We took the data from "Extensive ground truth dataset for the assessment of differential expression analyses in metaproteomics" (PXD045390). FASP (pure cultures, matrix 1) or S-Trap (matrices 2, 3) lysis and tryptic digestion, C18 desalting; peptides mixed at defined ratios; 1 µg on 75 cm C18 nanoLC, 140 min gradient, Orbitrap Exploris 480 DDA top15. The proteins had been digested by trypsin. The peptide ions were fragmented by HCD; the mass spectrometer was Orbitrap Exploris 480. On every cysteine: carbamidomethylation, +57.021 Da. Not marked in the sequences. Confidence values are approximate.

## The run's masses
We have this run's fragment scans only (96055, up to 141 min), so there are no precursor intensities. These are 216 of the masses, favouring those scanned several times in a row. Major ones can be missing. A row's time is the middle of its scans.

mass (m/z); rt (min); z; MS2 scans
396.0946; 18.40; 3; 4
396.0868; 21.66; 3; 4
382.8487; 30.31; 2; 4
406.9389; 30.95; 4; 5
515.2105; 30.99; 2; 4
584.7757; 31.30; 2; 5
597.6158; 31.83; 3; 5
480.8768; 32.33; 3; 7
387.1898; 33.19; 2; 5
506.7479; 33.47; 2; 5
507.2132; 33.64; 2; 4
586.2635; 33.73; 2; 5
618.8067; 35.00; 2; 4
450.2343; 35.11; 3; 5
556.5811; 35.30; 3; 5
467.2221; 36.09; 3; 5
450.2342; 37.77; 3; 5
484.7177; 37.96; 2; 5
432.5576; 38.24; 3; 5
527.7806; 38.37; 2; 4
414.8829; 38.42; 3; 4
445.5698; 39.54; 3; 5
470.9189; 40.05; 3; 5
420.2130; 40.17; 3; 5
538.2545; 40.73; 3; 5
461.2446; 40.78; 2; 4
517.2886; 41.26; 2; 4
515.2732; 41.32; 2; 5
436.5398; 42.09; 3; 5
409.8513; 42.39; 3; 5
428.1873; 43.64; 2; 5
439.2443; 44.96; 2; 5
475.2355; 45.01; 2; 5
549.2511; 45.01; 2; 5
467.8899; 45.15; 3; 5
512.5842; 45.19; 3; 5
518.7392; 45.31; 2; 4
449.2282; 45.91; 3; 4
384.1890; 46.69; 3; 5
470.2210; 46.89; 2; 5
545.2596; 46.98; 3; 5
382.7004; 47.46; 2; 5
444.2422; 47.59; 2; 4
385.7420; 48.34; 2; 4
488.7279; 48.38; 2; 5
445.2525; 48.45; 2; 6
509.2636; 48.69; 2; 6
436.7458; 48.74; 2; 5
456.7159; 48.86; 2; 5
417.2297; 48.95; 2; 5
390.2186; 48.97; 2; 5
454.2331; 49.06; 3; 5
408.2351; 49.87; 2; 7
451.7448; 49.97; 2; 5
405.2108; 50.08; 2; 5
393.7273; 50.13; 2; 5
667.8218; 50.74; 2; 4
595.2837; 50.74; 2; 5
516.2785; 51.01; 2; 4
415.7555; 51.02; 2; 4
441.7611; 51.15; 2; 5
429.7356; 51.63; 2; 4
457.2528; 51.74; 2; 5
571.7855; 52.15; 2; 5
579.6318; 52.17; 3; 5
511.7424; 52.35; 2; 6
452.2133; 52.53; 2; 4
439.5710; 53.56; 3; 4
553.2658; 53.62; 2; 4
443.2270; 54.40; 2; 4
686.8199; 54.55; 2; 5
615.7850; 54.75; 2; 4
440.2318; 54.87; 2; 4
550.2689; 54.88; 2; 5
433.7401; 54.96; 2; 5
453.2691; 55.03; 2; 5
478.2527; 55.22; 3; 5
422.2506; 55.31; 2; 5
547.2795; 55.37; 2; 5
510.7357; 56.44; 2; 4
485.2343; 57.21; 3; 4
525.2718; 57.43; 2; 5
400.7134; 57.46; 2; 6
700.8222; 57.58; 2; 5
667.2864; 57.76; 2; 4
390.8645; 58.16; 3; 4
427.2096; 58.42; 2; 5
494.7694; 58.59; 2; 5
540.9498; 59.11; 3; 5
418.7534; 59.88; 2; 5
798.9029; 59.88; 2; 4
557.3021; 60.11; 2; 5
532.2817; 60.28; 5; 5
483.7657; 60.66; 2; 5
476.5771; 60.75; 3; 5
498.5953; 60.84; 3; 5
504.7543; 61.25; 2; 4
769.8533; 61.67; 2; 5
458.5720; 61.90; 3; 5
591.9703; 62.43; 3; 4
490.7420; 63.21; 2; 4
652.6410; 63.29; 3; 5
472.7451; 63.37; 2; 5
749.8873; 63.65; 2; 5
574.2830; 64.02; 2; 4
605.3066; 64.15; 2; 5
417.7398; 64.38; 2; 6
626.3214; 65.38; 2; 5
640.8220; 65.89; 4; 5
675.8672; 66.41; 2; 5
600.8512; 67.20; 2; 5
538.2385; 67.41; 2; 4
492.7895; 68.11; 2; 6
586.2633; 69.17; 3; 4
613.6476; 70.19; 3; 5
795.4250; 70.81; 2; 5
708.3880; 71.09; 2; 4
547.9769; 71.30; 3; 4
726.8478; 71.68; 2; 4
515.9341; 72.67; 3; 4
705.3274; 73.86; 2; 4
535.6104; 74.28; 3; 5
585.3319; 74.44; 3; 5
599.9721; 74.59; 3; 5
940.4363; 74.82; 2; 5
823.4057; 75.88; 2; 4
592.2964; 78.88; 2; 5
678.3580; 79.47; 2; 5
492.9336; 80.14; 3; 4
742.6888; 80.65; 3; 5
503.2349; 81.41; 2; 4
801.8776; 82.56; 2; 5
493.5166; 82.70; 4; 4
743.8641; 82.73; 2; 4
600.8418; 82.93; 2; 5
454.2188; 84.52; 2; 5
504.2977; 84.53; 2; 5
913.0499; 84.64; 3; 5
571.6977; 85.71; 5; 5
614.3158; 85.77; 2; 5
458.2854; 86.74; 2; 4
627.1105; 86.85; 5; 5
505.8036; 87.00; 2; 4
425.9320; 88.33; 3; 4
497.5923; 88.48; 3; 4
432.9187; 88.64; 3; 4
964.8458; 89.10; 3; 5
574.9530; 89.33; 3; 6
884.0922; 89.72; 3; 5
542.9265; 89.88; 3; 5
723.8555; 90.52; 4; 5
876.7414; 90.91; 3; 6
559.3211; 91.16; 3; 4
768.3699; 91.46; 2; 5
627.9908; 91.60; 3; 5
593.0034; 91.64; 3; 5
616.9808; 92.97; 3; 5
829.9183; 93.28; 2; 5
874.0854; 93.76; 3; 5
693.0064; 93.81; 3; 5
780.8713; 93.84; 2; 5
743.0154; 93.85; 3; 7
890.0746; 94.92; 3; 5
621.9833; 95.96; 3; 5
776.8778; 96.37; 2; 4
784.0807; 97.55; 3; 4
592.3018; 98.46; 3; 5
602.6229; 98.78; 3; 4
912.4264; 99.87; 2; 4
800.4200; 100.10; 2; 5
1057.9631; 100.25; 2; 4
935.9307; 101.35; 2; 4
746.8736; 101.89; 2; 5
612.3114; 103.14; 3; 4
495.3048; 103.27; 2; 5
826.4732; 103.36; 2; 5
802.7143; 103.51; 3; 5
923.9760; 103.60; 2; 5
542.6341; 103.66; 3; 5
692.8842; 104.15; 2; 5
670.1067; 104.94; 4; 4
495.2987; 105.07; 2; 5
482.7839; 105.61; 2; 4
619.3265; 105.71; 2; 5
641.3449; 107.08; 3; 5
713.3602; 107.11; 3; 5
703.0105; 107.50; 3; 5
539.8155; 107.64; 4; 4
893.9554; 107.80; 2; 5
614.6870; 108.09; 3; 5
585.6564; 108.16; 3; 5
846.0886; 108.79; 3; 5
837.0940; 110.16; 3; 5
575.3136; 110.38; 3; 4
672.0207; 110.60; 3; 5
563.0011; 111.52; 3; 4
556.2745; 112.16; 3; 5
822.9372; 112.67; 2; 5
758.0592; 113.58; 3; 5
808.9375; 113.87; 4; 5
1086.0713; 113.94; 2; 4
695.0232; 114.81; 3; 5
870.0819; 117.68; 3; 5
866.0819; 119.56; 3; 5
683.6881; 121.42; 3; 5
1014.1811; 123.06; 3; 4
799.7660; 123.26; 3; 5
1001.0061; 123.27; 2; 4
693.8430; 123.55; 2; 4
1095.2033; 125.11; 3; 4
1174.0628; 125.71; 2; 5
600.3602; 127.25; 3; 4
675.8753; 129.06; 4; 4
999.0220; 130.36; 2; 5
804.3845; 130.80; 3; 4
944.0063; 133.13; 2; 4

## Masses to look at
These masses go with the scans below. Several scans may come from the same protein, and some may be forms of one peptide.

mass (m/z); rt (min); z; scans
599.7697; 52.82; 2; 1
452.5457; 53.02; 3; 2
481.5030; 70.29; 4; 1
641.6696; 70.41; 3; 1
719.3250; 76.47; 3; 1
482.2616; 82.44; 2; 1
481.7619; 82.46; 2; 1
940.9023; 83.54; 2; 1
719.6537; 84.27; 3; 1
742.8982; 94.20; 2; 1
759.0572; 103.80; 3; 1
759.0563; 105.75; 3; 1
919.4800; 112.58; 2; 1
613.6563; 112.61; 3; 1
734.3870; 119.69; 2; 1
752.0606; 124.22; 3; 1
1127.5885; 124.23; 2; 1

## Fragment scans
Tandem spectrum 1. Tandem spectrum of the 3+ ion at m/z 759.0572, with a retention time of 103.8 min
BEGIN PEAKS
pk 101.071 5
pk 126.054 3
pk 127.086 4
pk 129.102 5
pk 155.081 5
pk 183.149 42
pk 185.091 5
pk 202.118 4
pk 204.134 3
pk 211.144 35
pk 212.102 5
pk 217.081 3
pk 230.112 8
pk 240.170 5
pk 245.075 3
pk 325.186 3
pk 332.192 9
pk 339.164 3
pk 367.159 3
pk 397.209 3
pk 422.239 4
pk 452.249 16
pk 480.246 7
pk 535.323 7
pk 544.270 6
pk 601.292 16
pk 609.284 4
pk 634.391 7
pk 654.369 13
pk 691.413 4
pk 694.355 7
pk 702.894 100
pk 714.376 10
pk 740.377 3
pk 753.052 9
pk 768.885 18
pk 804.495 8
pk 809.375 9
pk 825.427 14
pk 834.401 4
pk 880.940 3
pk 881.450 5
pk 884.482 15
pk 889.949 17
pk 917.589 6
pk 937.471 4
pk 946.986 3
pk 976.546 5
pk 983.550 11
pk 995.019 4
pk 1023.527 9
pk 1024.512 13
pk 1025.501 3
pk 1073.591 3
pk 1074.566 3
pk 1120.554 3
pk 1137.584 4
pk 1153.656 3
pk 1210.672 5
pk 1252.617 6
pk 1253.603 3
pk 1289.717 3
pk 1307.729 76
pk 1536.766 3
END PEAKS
Best candidate: QTGPIEIGNIDLSKDGSEVFR, very strong, 99%
Protein: CreA family protein (RL3290, Q1ME50, Rhizobium johnstonii)
Ion assignments: y6 694.36 | y7 809.38 | y8 937.47 | y9 1024.51 | y10 1137.58 | y11 1252.62 | y13++ 740.38 | y14 1536.77 | y14++ 768.89 | y15++ 825.43 | y16++ 889.95 | y18++ 995.02 | b2 230.11 | y6-NH3++ 339.16 | y16-H2O++ 880.94 | b2-H2O 212.10 | b4-NH3 367.16 | b5-NH3 480.25 | b6-NH3 609.28 | b11-H2O 1120.55 | a1 101.07 | a2 202.12 | prec-H2O+++ 753.05 | internal GPIE 397.21

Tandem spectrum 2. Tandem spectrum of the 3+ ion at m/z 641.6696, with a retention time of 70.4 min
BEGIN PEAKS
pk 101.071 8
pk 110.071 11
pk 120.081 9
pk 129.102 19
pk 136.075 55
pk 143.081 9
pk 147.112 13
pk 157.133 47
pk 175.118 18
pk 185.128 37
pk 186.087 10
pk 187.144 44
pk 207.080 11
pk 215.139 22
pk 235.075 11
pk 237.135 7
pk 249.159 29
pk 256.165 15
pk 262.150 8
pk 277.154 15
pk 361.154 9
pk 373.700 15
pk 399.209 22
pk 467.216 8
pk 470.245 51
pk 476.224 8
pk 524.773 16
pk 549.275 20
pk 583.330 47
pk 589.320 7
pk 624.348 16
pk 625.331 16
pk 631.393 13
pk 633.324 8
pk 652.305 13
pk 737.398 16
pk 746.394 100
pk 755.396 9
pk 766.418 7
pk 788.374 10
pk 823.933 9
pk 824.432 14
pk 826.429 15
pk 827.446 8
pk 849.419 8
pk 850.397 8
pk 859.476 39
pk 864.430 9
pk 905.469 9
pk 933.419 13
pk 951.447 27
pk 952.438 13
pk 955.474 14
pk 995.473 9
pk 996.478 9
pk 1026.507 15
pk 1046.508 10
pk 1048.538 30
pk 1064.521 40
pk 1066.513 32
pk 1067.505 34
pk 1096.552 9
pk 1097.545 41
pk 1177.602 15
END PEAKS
Best candidate: IYDKTNDTLIYLAHSR, very strong, 99%
Protein: CreA family protein (RL3290, Q1ME50, Rhizobium johnstonii)
Ion assignments: y1 175.12 | y2 262.15 | y3 399.21 | y4 470.25 | y5 583.33 | y6 746.39 | y6++ 373.70 | y7 859.48 | y13++ 766.42 | y14++ 823.93 | b2 277.15 | b7 850.40 | b8 951.45 | b8++ 476.22 | b9 1064.52 | b10 1177.60 | b8-H2O++ 467.22 | b9-H2O 1046.51 | a2 249.16 | internal LA-CO 157.13 | internal LA 185.13 | internal TL-CO 187.14 | internal TL 215.14 | H immonium 110.07 | Y immonium 136.08 | y14++ iso1 824.43

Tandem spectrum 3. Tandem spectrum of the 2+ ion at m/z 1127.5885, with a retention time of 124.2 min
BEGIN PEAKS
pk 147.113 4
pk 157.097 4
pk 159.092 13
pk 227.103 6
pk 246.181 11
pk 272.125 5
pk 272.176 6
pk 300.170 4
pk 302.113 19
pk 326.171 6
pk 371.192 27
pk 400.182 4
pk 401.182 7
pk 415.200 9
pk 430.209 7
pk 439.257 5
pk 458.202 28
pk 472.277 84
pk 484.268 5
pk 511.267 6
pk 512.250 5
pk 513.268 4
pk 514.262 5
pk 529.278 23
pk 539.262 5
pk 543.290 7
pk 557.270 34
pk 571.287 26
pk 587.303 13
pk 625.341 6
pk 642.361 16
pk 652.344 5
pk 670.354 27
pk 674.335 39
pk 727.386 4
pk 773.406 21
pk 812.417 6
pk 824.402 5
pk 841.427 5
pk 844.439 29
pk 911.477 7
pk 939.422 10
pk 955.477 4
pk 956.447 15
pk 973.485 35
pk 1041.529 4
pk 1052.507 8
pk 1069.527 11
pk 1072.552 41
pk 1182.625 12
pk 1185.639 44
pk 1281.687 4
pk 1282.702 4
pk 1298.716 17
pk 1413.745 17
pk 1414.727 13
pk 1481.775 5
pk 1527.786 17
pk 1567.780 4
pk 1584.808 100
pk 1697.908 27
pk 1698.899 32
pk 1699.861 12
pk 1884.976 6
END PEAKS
Best candidate: VGVDWIGNDIIVEAVSDPEVK, very strong, 99%
Protein: CreA family protein (RL3290, Q1ME50, Rhizobium johnstonii)
Ion assignments: y1 147.11 | y2 246.18 | y4 472.28 | y5 587.30 | y6 674.34 | y7 773.41 | y8 844.44 | y9 973.49 | y10 1072.55 | y11 1185.64 | y12 1298.72 | y13 1413.75 | y14 1527.79 | y15 1584.81 | y16 1697.91 | b2 157.10 | b4 371.19 | b5 557.27 | b6 670.35 | b7 727.39 | b8 841.43 | b9 956.45 | b10 1069.53 | b11 1182.63 | b12 1281.69 | b14 1481.78 | y9-H2O 955.48 | y15-NH3 1567.78 | b5-H2O 539.26 | b6-H2O 652.34 | b8-NH3 824.40 | b9-NH3 939.42 | b10-NH3 1052.51 | a5 529.28 | a6 642.36 | a10 1041.53 | internal PE 227.10 | internal GVD 272.13 | internal WI-CO 272.18 | internal WI 300.17 | internal DW 302.11 | internal PEV 326.17 | internal IGND 400.18 | internal VDW 401.18 | internal DWI 415.20 | internal GVDW 458.20 | internal VDWI 514.26 | W immonium 159.09 | b12 iso1 1282.70 | y16 iso1 1698.90

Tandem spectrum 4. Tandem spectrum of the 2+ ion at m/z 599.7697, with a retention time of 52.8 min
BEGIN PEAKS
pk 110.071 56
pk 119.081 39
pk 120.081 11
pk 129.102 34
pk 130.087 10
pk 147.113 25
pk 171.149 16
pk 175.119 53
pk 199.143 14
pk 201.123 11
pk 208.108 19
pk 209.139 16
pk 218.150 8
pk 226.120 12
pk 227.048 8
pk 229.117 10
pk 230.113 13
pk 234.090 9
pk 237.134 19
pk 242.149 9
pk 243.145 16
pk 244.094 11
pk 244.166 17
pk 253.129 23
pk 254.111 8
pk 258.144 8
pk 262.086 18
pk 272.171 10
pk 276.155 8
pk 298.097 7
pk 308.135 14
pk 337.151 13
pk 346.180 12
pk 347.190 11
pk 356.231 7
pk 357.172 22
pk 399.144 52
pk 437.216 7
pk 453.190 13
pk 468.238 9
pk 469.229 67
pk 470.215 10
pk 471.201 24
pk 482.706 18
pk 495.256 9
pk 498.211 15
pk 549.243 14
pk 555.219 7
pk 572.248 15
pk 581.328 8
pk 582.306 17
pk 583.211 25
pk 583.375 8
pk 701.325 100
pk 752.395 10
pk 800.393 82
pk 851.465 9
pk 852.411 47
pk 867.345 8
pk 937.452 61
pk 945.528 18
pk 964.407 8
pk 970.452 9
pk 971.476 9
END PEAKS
Best candidate: TCHVTYFDR, very strong, 99%
Protein: CreA family protein (RL3290, Q1ME50, Rhizobium johnstonii)
Ion assignments: y1 175.12 | y3 437.22 | y5 701.33 | y6 800.39 | y7 937.45 | y7++ 469.23 | y8++ 549.24 | b2 262.09 | b3 399.14 | b4 498.21 | a2 234.09 | a4 470.22 | internal VT 201.12 | internal HV-CO 209.14 | internal HV 237.13 | internal CH 298.10 | H immonium 110.07 | F immonium 120.08

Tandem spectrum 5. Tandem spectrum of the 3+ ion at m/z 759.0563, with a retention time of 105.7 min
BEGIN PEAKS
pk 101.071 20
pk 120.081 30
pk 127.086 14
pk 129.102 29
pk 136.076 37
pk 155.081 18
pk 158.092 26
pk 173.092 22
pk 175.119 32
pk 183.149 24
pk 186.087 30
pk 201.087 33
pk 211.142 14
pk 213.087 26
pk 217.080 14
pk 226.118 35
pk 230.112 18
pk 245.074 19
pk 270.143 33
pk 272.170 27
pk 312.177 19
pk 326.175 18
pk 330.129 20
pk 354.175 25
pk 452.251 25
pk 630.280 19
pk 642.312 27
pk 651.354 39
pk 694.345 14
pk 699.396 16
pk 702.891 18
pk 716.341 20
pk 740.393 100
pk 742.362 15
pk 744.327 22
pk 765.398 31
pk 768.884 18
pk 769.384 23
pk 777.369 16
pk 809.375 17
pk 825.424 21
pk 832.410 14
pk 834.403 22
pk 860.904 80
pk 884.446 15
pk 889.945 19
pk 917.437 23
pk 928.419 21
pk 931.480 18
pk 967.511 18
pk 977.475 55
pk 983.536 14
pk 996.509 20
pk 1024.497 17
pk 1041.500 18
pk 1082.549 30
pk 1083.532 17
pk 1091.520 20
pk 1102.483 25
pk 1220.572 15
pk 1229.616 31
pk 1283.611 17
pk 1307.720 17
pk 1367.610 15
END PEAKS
Same precursor as scan 1, but 2 min later. Shared peaks include scan 1's b2, y6, y7, y9, y14++, y15++ and y16++.
Best candidate: QTGPIEIGNIDLSKDGSEVFR, strong, 90%
Protein: CreA family protein (RL3290, Q1ME50, Rhizobium johnstonii)
Ion assignments: y1 175.12 | y6 694.35 | y7 809.38 | y9 1024.50 | y14++ 768.88 | y15++ 825.42 | y16++ 889.95 | b2 230.11 | b19++ 977.48 | y1-NH3 158.09 | b2-NH3 213.09 | a1 101.07 | F immonium 120.08 | y14++ iso1 769.38
Likely interfering peptide: STVFDNLPEELPR (2+, m/z 758.89): y2 272.17 | y6 740.39 | b7 777.37 | y8 967.51 | y9 1082.55 | y10 1229.62

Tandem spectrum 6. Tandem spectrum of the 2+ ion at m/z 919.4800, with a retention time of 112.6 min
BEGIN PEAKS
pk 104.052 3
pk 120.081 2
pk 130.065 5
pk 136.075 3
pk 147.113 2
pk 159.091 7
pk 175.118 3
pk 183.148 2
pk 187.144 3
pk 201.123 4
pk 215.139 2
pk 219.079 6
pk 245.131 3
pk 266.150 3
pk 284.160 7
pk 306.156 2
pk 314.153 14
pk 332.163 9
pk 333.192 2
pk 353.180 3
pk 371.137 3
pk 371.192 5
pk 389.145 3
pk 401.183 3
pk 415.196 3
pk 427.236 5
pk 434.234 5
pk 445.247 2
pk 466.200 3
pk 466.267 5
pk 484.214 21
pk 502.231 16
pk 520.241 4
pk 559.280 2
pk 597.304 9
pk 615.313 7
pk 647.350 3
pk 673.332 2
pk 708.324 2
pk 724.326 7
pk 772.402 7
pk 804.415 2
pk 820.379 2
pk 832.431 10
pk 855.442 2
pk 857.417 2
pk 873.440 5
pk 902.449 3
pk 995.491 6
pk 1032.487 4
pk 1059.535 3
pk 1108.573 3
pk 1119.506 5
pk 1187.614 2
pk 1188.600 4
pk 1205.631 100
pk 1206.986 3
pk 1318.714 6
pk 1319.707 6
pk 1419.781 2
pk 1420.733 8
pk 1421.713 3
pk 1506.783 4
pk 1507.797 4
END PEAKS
Best candidate: MSISTIPLYGQNVTWK, very strong, 99%
Protein: CreA family protein (RL3290, Q1ME50, Rhizobium johnstonii)
Ion assignments: y1 147.11 | y2 333.19 | y3 434.23 | y5 647.35 | y7 832.43 | y8 995.49 | y9 1108.57 | y10 1205.63 | y11 1318.71 | y13 1506.78 | b2 219.08 | b3 332.16 | b5 520.24 | y10-H2O 1187.61 | y10-NH3 1188.60 | b3-H2O 314.15 | b4-H2O 401.18 | b5-H2O 502.23 | b6-H2O 615.31 | internal TI-CO 187.14 | internal SI 201.12 | internal TI 215.14 | internal PLYGQN 673.33 | M immonium 104.05 | Y immonium 136.08 | W immonium 159.09 | y11 iso1 1319.71 | y13 iso1 1507.80

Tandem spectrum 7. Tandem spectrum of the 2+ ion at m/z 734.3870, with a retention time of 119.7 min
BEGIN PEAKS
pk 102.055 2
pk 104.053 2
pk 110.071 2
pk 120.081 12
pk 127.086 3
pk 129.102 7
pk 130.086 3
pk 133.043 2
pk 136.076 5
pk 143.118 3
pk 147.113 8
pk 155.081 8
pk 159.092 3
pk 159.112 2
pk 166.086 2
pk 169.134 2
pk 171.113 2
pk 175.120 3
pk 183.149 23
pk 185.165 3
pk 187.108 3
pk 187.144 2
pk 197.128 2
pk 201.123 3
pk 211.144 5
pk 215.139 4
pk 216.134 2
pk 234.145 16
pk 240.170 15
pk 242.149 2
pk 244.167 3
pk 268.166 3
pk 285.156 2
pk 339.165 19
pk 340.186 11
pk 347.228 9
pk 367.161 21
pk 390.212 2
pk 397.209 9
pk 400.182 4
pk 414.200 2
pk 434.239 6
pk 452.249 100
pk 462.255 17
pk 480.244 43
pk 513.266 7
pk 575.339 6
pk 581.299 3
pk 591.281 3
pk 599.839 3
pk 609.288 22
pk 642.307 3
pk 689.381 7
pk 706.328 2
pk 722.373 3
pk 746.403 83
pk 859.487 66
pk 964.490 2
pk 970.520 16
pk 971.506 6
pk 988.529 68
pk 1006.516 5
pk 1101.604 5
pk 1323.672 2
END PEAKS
Best candidate: [Gln->pyro-Glu]-QTGPIEIGNIDLSK, very strong, 99%
Protein: CreA family protein (RL3290, Q1ME50, Rhizobium johnstonii)
Ion assignments: y1 147.11 | y2 234.15 | y3 347.23 | y4 462.26 | y5 575.34 | y6 689.38 | y7 746.40 | y8 859.49 | y9 988.53 | y10 1101.60 | y11++ 599.84 | b4 367.16 | b5 480.24 | b6 609.29 | b7 722.37 | b10 1006.52 | y1-H2O 129.10 | y1-NH3 130.09 | y2-H2O 216.13 | y9-H2O 970.52 | y9-NH3 971.51 | b6-H2O 591.28 | a4 339.17 | a5 452.25 | internal GP-CO 127.09 | internal IG-CO 143.12 | internal GP 155.08 | internal IG 171.11 | internal PI-CO 183.15 | internal LS 201.12 | internal PI 211.14 | internal GPI 268.17 | internal IGN 285.16 | internal PIE 340.19 | internal GPIE 397.21 | internal GNID 400.18 | internal EIGN 414.20 | E immonium 102.06

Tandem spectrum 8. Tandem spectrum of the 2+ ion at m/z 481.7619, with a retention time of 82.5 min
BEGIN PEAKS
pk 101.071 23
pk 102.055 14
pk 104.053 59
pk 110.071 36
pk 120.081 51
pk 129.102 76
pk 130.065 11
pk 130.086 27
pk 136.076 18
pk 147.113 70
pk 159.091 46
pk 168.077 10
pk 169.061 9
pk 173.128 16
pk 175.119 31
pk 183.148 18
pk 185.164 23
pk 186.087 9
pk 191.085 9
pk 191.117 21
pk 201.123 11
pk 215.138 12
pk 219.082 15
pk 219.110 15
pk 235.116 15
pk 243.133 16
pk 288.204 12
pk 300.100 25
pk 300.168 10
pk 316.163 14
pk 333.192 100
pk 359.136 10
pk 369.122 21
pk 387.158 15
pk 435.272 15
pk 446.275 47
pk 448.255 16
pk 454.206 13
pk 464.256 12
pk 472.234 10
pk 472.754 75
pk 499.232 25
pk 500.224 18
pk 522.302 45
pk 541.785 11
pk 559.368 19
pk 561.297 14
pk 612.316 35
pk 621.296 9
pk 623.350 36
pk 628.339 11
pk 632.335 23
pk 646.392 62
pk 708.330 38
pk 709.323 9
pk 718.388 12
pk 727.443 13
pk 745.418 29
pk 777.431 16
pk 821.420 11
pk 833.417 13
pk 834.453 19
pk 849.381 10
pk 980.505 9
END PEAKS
Best candidate: QGMSLIWK, very strong, 99%
Protein: CreA family protein (RL3290, Q1ME50, Rhizobium johnstonii)
Ion assignments: y1 147.11 | y2 333.19 | y3 446.28 | y5 646.39 | y6 777.43 | y7 834.45 | b2 186.09 | y1-H2O 129.10 | y1-NH3 130.09 | y2-NH3 316.16 | b2-H2O 168.08 | b2-NH3 169.06 | b3-NH3 300.10 | b5-H2O 499.23 | b6-H2O 612.32 | a1 101.07 | prec-H2O++ 472.75 | internal SL-CO 173.13 | internal SL 201.12 | internal IW 300.17 | M immonium 104.05 | W immonium 159.09

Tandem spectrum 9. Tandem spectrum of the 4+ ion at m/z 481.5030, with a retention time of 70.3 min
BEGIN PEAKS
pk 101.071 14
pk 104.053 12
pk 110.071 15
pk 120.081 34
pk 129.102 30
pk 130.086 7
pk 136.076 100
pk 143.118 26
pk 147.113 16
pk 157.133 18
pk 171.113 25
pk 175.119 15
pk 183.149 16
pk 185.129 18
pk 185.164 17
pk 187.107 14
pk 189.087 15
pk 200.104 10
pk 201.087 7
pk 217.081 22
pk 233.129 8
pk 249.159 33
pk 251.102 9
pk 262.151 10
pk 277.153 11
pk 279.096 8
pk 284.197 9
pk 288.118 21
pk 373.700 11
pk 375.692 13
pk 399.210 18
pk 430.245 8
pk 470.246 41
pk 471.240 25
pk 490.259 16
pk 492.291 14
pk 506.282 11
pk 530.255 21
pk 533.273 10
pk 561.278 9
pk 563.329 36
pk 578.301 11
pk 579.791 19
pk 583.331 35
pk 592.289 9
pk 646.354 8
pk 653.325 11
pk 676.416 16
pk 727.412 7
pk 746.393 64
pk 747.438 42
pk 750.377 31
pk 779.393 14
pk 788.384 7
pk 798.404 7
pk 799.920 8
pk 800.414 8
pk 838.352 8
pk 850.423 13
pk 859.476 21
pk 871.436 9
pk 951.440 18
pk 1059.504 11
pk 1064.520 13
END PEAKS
Same neutral mass as scan 2, at another charge and at about the same time. Shared peaks include scan 2's y1, y2, y3, y4, y5, y6, y6++ and y7.
Best candidate: IYDKTNDTLIYLAHSR, very strong, 99%
Protein: CreA family protein (RL3290, Q1ME50, Rhizobium johnstonii)
Ion assignments: y1 175.12 | y2 262.15 | y3 399.21 | y4 470.25 | y5 583.33 | y6 746.39 | y6++ 373.70 | y7 859.48 | y7++ 430.25 | b2 277.15 | b8 951.44 | b9 1064.52 | a2 249.16 | H immonium 110.07 | Y immonium 136.08

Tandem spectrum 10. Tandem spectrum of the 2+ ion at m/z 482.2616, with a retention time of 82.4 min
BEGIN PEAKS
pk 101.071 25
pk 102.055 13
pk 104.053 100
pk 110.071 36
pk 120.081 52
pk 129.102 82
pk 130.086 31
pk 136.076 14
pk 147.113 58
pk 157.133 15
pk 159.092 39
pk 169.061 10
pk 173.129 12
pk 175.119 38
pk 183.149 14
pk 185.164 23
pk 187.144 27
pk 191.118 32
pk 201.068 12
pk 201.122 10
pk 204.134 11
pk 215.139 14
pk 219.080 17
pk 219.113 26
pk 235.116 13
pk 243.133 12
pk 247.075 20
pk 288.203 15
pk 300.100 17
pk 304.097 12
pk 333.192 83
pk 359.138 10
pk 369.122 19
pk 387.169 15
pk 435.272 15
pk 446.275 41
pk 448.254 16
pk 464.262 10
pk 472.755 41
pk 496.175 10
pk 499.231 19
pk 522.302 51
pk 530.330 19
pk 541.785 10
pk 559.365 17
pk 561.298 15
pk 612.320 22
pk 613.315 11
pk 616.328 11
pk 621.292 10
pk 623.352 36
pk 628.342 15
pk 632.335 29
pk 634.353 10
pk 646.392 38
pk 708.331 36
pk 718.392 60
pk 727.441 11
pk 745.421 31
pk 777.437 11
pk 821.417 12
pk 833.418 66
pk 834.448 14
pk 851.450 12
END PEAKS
Best candidate: QGMSLIWK via the M+1 peak, very strong, 99%
Protein: CreA family protein (RL3290, Q1ME50, Rhizobium johnstonii)
Ion assignments: y1 147.11 | y2 333.19 | y3 446.28 | y4 559.37 | y5 646.39 | y6 777.44 | y7 834.45 | y1-H2O 129.10 | y1-NH3 130.09 | b2-NH3 169.06 | b3-NH3 300.10 | b5-H2O 499.23 | b6-H2O 612.32 | a1 101.07 | prec-H2O++ 472.76 | M immonium 104.05 | W immonium 159.09

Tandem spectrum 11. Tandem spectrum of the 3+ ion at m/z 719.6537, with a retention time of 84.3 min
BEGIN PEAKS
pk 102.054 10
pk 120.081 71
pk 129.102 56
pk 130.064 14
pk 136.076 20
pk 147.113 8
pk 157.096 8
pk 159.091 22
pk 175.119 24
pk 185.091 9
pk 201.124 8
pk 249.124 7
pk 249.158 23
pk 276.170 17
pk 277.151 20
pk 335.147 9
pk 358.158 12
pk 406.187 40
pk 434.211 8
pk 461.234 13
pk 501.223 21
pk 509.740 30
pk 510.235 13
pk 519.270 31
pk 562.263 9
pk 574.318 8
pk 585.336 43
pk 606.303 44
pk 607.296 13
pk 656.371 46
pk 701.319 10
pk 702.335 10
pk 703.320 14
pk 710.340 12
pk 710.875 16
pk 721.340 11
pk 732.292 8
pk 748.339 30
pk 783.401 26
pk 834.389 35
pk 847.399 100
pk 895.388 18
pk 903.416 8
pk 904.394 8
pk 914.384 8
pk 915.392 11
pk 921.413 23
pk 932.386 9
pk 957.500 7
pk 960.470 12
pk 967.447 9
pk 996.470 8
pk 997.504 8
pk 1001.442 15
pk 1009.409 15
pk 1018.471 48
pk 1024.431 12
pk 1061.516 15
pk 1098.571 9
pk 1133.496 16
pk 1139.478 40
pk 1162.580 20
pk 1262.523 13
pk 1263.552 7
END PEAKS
Best candidate: FKN[Deamidated]GNWFEDPSNNSIACR, moderate, 75% / FKNGN[Deamidated]WFEDPSNNSIACR, very weak, 20%
Protein: CreA family protein (RL3290, Q1ME50, Rhizobium johnstonii)
Ion assignments for the first candidate: y1 175.12 | y2 335.15 | y3 406.19 | y4 519.27 | y5 606.30 | y7 834.39 | y8 921.41 | y9 1018.47 | y9++ 509.74 | y10 1133.50 | b2 276.17 | b5 562.26 | b6 748.34 | b9 1139.48 | y6-H2O 702.34 | y6-NH3 703.32 | y8-H2O 903.42 | y8-NH3 904.39 | y9-NH3 1001.44 | y9-NH3++ 501.22 | y16-H2O++ 932.39 | internal PS-CO 157.10 | internal PS 185.09 | internal SI 201.12 | E immonium 102.05 | F immonium 120.08 | W immonium 159.09

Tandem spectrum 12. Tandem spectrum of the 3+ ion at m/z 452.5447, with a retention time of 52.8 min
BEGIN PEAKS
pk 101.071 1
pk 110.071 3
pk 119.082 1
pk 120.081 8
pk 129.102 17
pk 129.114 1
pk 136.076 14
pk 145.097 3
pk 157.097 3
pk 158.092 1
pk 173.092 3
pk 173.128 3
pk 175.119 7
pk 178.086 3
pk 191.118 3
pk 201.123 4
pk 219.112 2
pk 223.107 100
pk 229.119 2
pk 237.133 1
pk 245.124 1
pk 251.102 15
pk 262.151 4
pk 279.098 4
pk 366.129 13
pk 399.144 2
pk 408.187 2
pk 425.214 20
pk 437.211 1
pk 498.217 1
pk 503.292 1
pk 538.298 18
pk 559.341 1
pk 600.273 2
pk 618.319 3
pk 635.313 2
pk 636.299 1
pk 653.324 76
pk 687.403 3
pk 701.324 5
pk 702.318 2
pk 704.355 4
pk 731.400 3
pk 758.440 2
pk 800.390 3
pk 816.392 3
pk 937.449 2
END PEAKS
Best candidate: GVTCHVTYFDR via the M+1 peak, strong, 95%
Protein: CreA family protein (RL3290, Q1ME50, Rhizobium johnstonii)
Ion assignments: y1 175.12 | y3 437.21 | y3++ 219.11 | y4 600.27 | y5 701.32 | y6 800.39 | y7 937.45 | b2 157.10 | y1-NH3 158.09 | b6-H2O 636.30 | a2 129.10 | H immonium 110.07 | F immonium 120.08 | R immonium 129.11 | Y immonium 136.08

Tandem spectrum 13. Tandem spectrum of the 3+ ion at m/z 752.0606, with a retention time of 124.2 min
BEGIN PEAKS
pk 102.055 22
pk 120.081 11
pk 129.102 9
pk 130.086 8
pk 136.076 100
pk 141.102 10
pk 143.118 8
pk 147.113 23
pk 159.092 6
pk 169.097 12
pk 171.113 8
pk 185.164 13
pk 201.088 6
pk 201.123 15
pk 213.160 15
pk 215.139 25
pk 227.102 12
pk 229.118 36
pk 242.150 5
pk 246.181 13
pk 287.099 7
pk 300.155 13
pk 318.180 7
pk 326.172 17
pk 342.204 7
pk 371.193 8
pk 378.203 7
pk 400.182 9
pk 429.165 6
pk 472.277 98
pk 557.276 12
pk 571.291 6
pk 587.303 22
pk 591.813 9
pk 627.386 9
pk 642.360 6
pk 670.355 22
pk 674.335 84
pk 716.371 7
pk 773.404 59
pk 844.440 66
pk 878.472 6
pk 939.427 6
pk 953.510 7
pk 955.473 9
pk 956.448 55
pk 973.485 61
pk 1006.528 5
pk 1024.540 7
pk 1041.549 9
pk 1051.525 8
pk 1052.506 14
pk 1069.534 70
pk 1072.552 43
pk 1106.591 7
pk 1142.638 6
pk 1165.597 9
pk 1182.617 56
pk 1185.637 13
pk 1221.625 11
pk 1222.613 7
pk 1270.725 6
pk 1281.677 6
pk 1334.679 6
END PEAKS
Same neutral mass as scan 3, in a different charge state and at about the same time. Recurring here: that scan's y4, y5, y6, y7, y8, y9, y10 and y11.
Best candidate: VGVDWIGNDIIVEAVSDPEVK, very strong, 99%
Protein: CreA family protein (RL3290, Q1ME50, Rhizobium johnstonii)
Ion assignments: y1 147.11 | y2 246.18 | y4 472.28 | y5 587.30 | y6 674.34 | y7 773.40 | y8 844.44 | y9 973.49 | y10 1072.55 | y11 1185.64 | b4 371.19 | b5 557.28 | b6 670.36 | b9 956.45 | b10 1069.53 | b11 1182.62 | b12 1281.68 | y1-NH3 130.09 | y7-H2O++ 378.20 | y9-H2O 955.47 | b9-NH3 939.43 | b10-H2O 1051.53 | b10-NH3 1052.51 | b11-NH3 1165.60 | a2 129.10 | a6 642.36 | internal IG-CO 143.12 | internal IG 171.11 | internal IV-CO 185.16 | internal EA 201.09 | internal DI-CO 201.12 | internal IV 213.16 | internal PE 227.10 | internal DI 229.12 | internal GND 287.10 | internal VEA 300.16 | internal PEV 326.17 | internal DII 342.20 | internal IGND 400.18 | internal SDPE 429.17 | E immonium 102.06 | W immonium 159.09

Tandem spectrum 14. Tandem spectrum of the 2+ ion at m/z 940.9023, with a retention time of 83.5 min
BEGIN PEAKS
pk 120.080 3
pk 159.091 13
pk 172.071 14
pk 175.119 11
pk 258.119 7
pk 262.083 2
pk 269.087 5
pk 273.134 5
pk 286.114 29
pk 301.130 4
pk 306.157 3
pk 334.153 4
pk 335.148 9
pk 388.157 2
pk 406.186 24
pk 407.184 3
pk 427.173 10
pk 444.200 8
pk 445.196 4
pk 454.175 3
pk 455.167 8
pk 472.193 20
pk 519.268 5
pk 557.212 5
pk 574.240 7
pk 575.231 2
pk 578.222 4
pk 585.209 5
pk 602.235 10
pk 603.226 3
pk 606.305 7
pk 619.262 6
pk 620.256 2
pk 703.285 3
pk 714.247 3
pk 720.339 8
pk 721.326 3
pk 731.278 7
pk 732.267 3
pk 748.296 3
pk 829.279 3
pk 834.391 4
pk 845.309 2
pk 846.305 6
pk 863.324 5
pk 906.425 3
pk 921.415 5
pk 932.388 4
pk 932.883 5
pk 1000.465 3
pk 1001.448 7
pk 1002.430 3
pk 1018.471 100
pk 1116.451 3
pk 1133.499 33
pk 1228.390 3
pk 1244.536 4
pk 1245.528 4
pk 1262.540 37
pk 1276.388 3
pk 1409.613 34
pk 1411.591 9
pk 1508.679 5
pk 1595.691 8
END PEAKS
Best candidate: NGNWFEDPSNNSIACR, very strong, 99%
Protein: CreA family protein (RL3290, Q1ME50, Rhizobium johnstonii)
Ion assignments: y1 175.12 | y2 335.15 | y3 406.19 | y4 519.27 | y5 606.31 | y6 720.34 | y7 834.39 | y8 921.42 | y9 1018.47 | y10 1133.50 | y11 1262.54 | y12 1409.61 | y13 1595.69 | b2 172.07 | b3 286.11 | b4 472.19 | b5 619.26 | b6 748.30 | b7 863.32 | y9-H2O 1000.47 | y9-NH3 1001.45 | y11-H2O 1244.54 | y11-NH3 1245.53 | b3-NH3 269.09 | b4-NH3 455.17 | b5-NH3 602.24 | b6-NH3 731.28 | b7-H2O 845.31 | b7-NH3 846.31 | a3 258.12 | a4 444.20 | prec-NH3++ 932.39 | internal NW-CO 273.13 | internal NW 301.13 | internal WF-CO 306.16 | internal WF 334.15 | internal WFED 578.22 | F immonium 120.08 | W immonium 159.09 | prec-NH3++ iso1 932.88

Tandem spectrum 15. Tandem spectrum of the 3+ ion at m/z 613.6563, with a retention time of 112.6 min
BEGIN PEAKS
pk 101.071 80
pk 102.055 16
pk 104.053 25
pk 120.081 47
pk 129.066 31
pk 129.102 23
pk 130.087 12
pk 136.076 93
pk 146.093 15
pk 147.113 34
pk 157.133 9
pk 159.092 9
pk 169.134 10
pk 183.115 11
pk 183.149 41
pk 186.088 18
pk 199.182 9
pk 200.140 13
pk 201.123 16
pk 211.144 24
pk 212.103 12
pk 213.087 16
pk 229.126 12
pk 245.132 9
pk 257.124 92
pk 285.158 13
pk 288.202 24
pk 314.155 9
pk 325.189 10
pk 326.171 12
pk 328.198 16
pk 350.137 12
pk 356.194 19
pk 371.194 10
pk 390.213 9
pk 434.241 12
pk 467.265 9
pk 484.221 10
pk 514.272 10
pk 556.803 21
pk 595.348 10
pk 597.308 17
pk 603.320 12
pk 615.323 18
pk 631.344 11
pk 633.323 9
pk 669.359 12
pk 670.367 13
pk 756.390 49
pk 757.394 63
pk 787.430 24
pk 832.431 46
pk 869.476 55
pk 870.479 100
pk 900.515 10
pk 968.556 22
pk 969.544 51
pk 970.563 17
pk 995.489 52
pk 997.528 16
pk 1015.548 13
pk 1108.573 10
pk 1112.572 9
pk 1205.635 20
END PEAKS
Best candidate: MSISTIPLYGQNVTWK via the M+1 peak, strong, 90%
Protein: CreA family protein (RL3290, Q1ME50, Rhizobium johnstonii)
Ion assignments: y1 147.11 | y3 434.24 | y7 832.43 | y8 995.49 | y9 1108.57 | y10 1205.64 | y10++ 603.32 | b6 633.32 | y1-H2O 129.10 | y1-NH3 130.09 | y6-H2O 757.39 | b3-H2O 314.16 | b6-H2O 615.32 | Q immonium 101.07 | M immonium 104.05 | Y immonium 136.08 | W immonium 159.09

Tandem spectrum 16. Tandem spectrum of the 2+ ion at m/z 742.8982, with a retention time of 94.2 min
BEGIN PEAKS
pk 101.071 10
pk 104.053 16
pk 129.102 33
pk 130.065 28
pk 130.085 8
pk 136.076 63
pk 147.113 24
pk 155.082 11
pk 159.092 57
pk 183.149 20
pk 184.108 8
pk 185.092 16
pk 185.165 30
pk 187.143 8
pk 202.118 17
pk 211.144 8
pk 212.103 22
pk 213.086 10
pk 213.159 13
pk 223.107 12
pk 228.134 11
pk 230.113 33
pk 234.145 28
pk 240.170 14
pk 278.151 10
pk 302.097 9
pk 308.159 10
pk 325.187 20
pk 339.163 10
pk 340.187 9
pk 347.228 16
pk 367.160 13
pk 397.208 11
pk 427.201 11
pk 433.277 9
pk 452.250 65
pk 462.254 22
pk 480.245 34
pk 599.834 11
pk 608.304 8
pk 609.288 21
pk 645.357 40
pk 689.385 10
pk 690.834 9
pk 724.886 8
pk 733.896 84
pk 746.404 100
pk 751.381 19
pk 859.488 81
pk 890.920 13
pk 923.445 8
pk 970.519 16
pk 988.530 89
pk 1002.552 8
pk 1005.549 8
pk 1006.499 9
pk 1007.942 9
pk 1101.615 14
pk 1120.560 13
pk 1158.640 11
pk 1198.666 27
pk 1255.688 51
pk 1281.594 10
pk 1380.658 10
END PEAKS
Against scan 7, this peptide measures about 17.02 Da heavier. Recurring here: scan 7's y3, y4, y6, y7, y8, y9, y10 and y11++.
Best candidate: QTGPIEIGNIDLSK, very strong, 99%
Protein: CreA family protein (RL3290, Q1ME50, Rhizobium johnstonii)
Ion assignments: y1 147.11 | y2 234.15 | y3 347.23 | y4 462.25 | y6 689.39 | y7 746.40 | y8 859.49 | y9 988.53 | y10 1101.62 | y11 1198.67 | y11++ 599.83 | y12 1255.69 | b2 230.11 | y1-H2O 129.10 | y1-NH3 130.09 | y9-H2O 970.52 | b2-H2O 212.10 | b2-NH3 213.09 | b4-NH3 367.16 | b5-NH3 480.25 | b6-H2O 608.30 | b6-NH3 609.29 | b11-H2O 1120.56 | a1 101.07 | a2 202.12 | prec-H2O++ 733.90 | internal GP 155.08 | internal PI-CO 183.15 | internal PI 211.14 | internal NI 228.13 | internal PIE 340.19 | internal GPIE 397.21

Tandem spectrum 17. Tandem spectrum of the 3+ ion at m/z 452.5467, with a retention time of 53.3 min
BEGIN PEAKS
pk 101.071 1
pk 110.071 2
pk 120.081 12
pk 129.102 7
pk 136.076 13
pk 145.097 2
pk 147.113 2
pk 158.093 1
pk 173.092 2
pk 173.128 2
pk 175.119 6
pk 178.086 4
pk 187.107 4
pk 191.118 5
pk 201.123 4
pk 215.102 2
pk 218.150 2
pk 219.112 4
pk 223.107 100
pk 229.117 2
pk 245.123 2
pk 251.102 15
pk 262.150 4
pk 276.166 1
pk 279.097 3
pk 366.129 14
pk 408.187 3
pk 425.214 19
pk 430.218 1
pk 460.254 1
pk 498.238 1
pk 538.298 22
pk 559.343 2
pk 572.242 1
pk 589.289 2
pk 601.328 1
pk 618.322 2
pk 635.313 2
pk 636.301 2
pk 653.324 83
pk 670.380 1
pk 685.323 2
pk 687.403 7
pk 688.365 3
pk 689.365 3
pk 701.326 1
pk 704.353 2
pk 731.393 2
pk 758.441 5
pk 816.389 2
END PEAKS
Best candidate: GVTCHVTYFDR via the M+1 peak, very weak, 20% / KCKMPNGDYSR, very weak, 15%
Protein: CreA family protein (RL3290, Q1ME50, Rhizobium johnstonii), if the peptide is right
Ion assignments for the first candidate: y1 175.12 | y3++ 219.11 | y5 701.33 | y1-NH3 158.09 | b6-H2O 636.30 | a2 129.10 | H immonium 110.07 | F immonium 120.08 | Y immonium 136.08

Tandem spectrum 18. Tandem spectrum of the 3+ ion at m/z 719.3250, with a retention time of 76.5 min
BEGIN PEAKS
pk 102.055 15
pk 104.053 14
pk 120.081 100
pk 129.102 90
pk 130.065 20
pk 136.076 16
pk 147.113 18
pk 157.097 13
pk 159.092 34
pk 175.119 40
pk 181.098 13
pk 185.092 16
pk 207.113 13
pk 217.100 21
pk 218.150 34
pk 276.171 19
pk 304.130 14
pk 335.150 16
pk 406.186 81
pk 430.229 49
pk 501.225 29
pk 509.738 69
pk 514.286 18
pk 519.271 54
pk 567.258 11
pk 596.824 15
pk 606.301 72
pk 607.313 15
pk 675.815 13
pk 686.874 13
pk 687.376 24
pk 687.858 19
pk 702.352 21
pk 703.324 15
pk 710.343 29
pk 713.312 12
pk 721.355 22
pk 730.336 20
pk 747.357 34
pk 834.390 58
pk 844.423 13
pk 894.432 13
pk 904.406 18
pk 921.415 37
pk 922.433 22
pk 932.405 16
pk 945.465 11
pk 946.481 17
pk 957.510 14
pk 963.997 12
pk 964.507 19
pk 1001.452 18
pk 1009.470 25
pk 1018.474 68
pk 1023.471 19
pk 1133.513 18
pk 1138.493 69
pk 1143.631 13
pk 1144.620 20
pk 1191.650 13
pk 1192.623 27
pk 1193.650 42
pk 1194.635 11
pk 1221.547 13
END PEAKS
Against scan 14, this peptide measures about 275.16 Da heavier. The peaks in common include that scan's y2, y3, y4, y5, y7, y8, y9 and y10. Moved by the same mass: scan 14's b4 to 747.36 (b6 here), b5 to 894.43 (b7 here), b6 to 1023.47 (b8 here), b7 to 1138.49 (b9 here).
Best candidate: FKNGNWFEDPSNNSIACR, very strong, 98%
Protein: CreA family protein (RL3290, Q1ME50, Rhizobium johnstonii)
Ion assignments: y1 175.12 | y2 335.15 | y3 406.19 | y4 519.27 | y5 606.30 | y7 834.39 | y8 921.42 | y9 1018.47 | y9++ 509.74 | y10 1133.51 | y10++ 567.26 | b2 276.17 | b6 747.36 | b7 894.43 | b8 1023.47 | b9 1138.49 | y6-NH3 703.32 | y8-NH3 904.41 | y9-NH3 1001.45 | y9-NH3++ 501.23 | b6-NH3 730.34 | prec-H2O+++ 713.31 | internal PS-CO 157.10 | internal PS 185.09 | E immonium 102.06 | F immonium 120.08 | W immonium 159.09

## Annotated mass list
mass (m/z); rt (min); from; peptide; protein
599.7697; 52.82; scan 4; TCHVTYFDR; CreA family protein (Q1ME50)
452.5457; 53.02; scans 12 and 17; GVTCHVTYFDR via the M+1 peak; CreA family protein (Q1ME50)
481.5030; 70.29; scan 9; IYDKTNDTLIYLAHSR; CreA family protein (Q1ME50)
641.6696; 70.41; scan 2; IYDKTNDTLIYLAHSR; CreA family protein (Q1ME50)
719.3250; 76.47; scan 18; FKNGNWFEDPSNNSIACR; CreA family protein (Q1ME50)
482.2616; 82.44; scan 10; QGMSLIWK via the M+1 peak; CreA family protein (Q1ME50)
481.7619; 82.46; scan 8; QGMSLIWK; CreA family protein (Q1ME50)
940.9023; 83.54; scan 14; NGNWFEDPSNNSIACR; CreA family protein (Q1ME50)
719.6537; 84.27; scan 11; FKN[Deamidated]GNWFEDPSNNSIACR (site uncertain); CreA family protein (Q1ME50)
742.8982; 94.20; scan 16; QTGPIEIGNIDLSK; CreA family protein (Q1ME50)
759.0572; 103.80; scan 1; QTGPIEIGNIDLSKDGSEVFR; CreA family protein (Q1ME50)
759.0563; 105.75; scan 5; QTGPIEIGNIDLSKDGSEVFR; CreA family protein (Q1ME50)
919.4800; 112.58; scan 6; MSISTIPLYGQNVTWK; CreA family protein (Q1ME50)
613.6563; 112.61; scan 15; MSISTIPLYGQNVTWK via the M+1 peak; CreA family protein (Q1ME50)
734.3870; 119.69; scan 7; [Gln->pyro-Glu]-QTGPIEIGNIDLSK; CreA family protein (Q1ME50)
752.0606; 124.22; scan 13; VGVDWIGNDIIVEAVSDPEVK; CreA family protein (Q1ME50)
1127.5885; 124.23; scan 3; VGVDWIGNDIIVEAVSDPEVK; CreA family protein (Q1ME50)

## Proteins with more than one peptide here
- Scans 1, 2, 3, 4, 5, 6, 7, 8, 9, 10, 11, 12, 13, 14, 15, 16 and 18: 10 peptides of CreA family protein (RL3290, Q1ME50, Rhizobium johnstonii). These scans cover residues 30-61, 67-113, 120-135 and 144-159 of its 164 residues. Scan 17 may belong here too.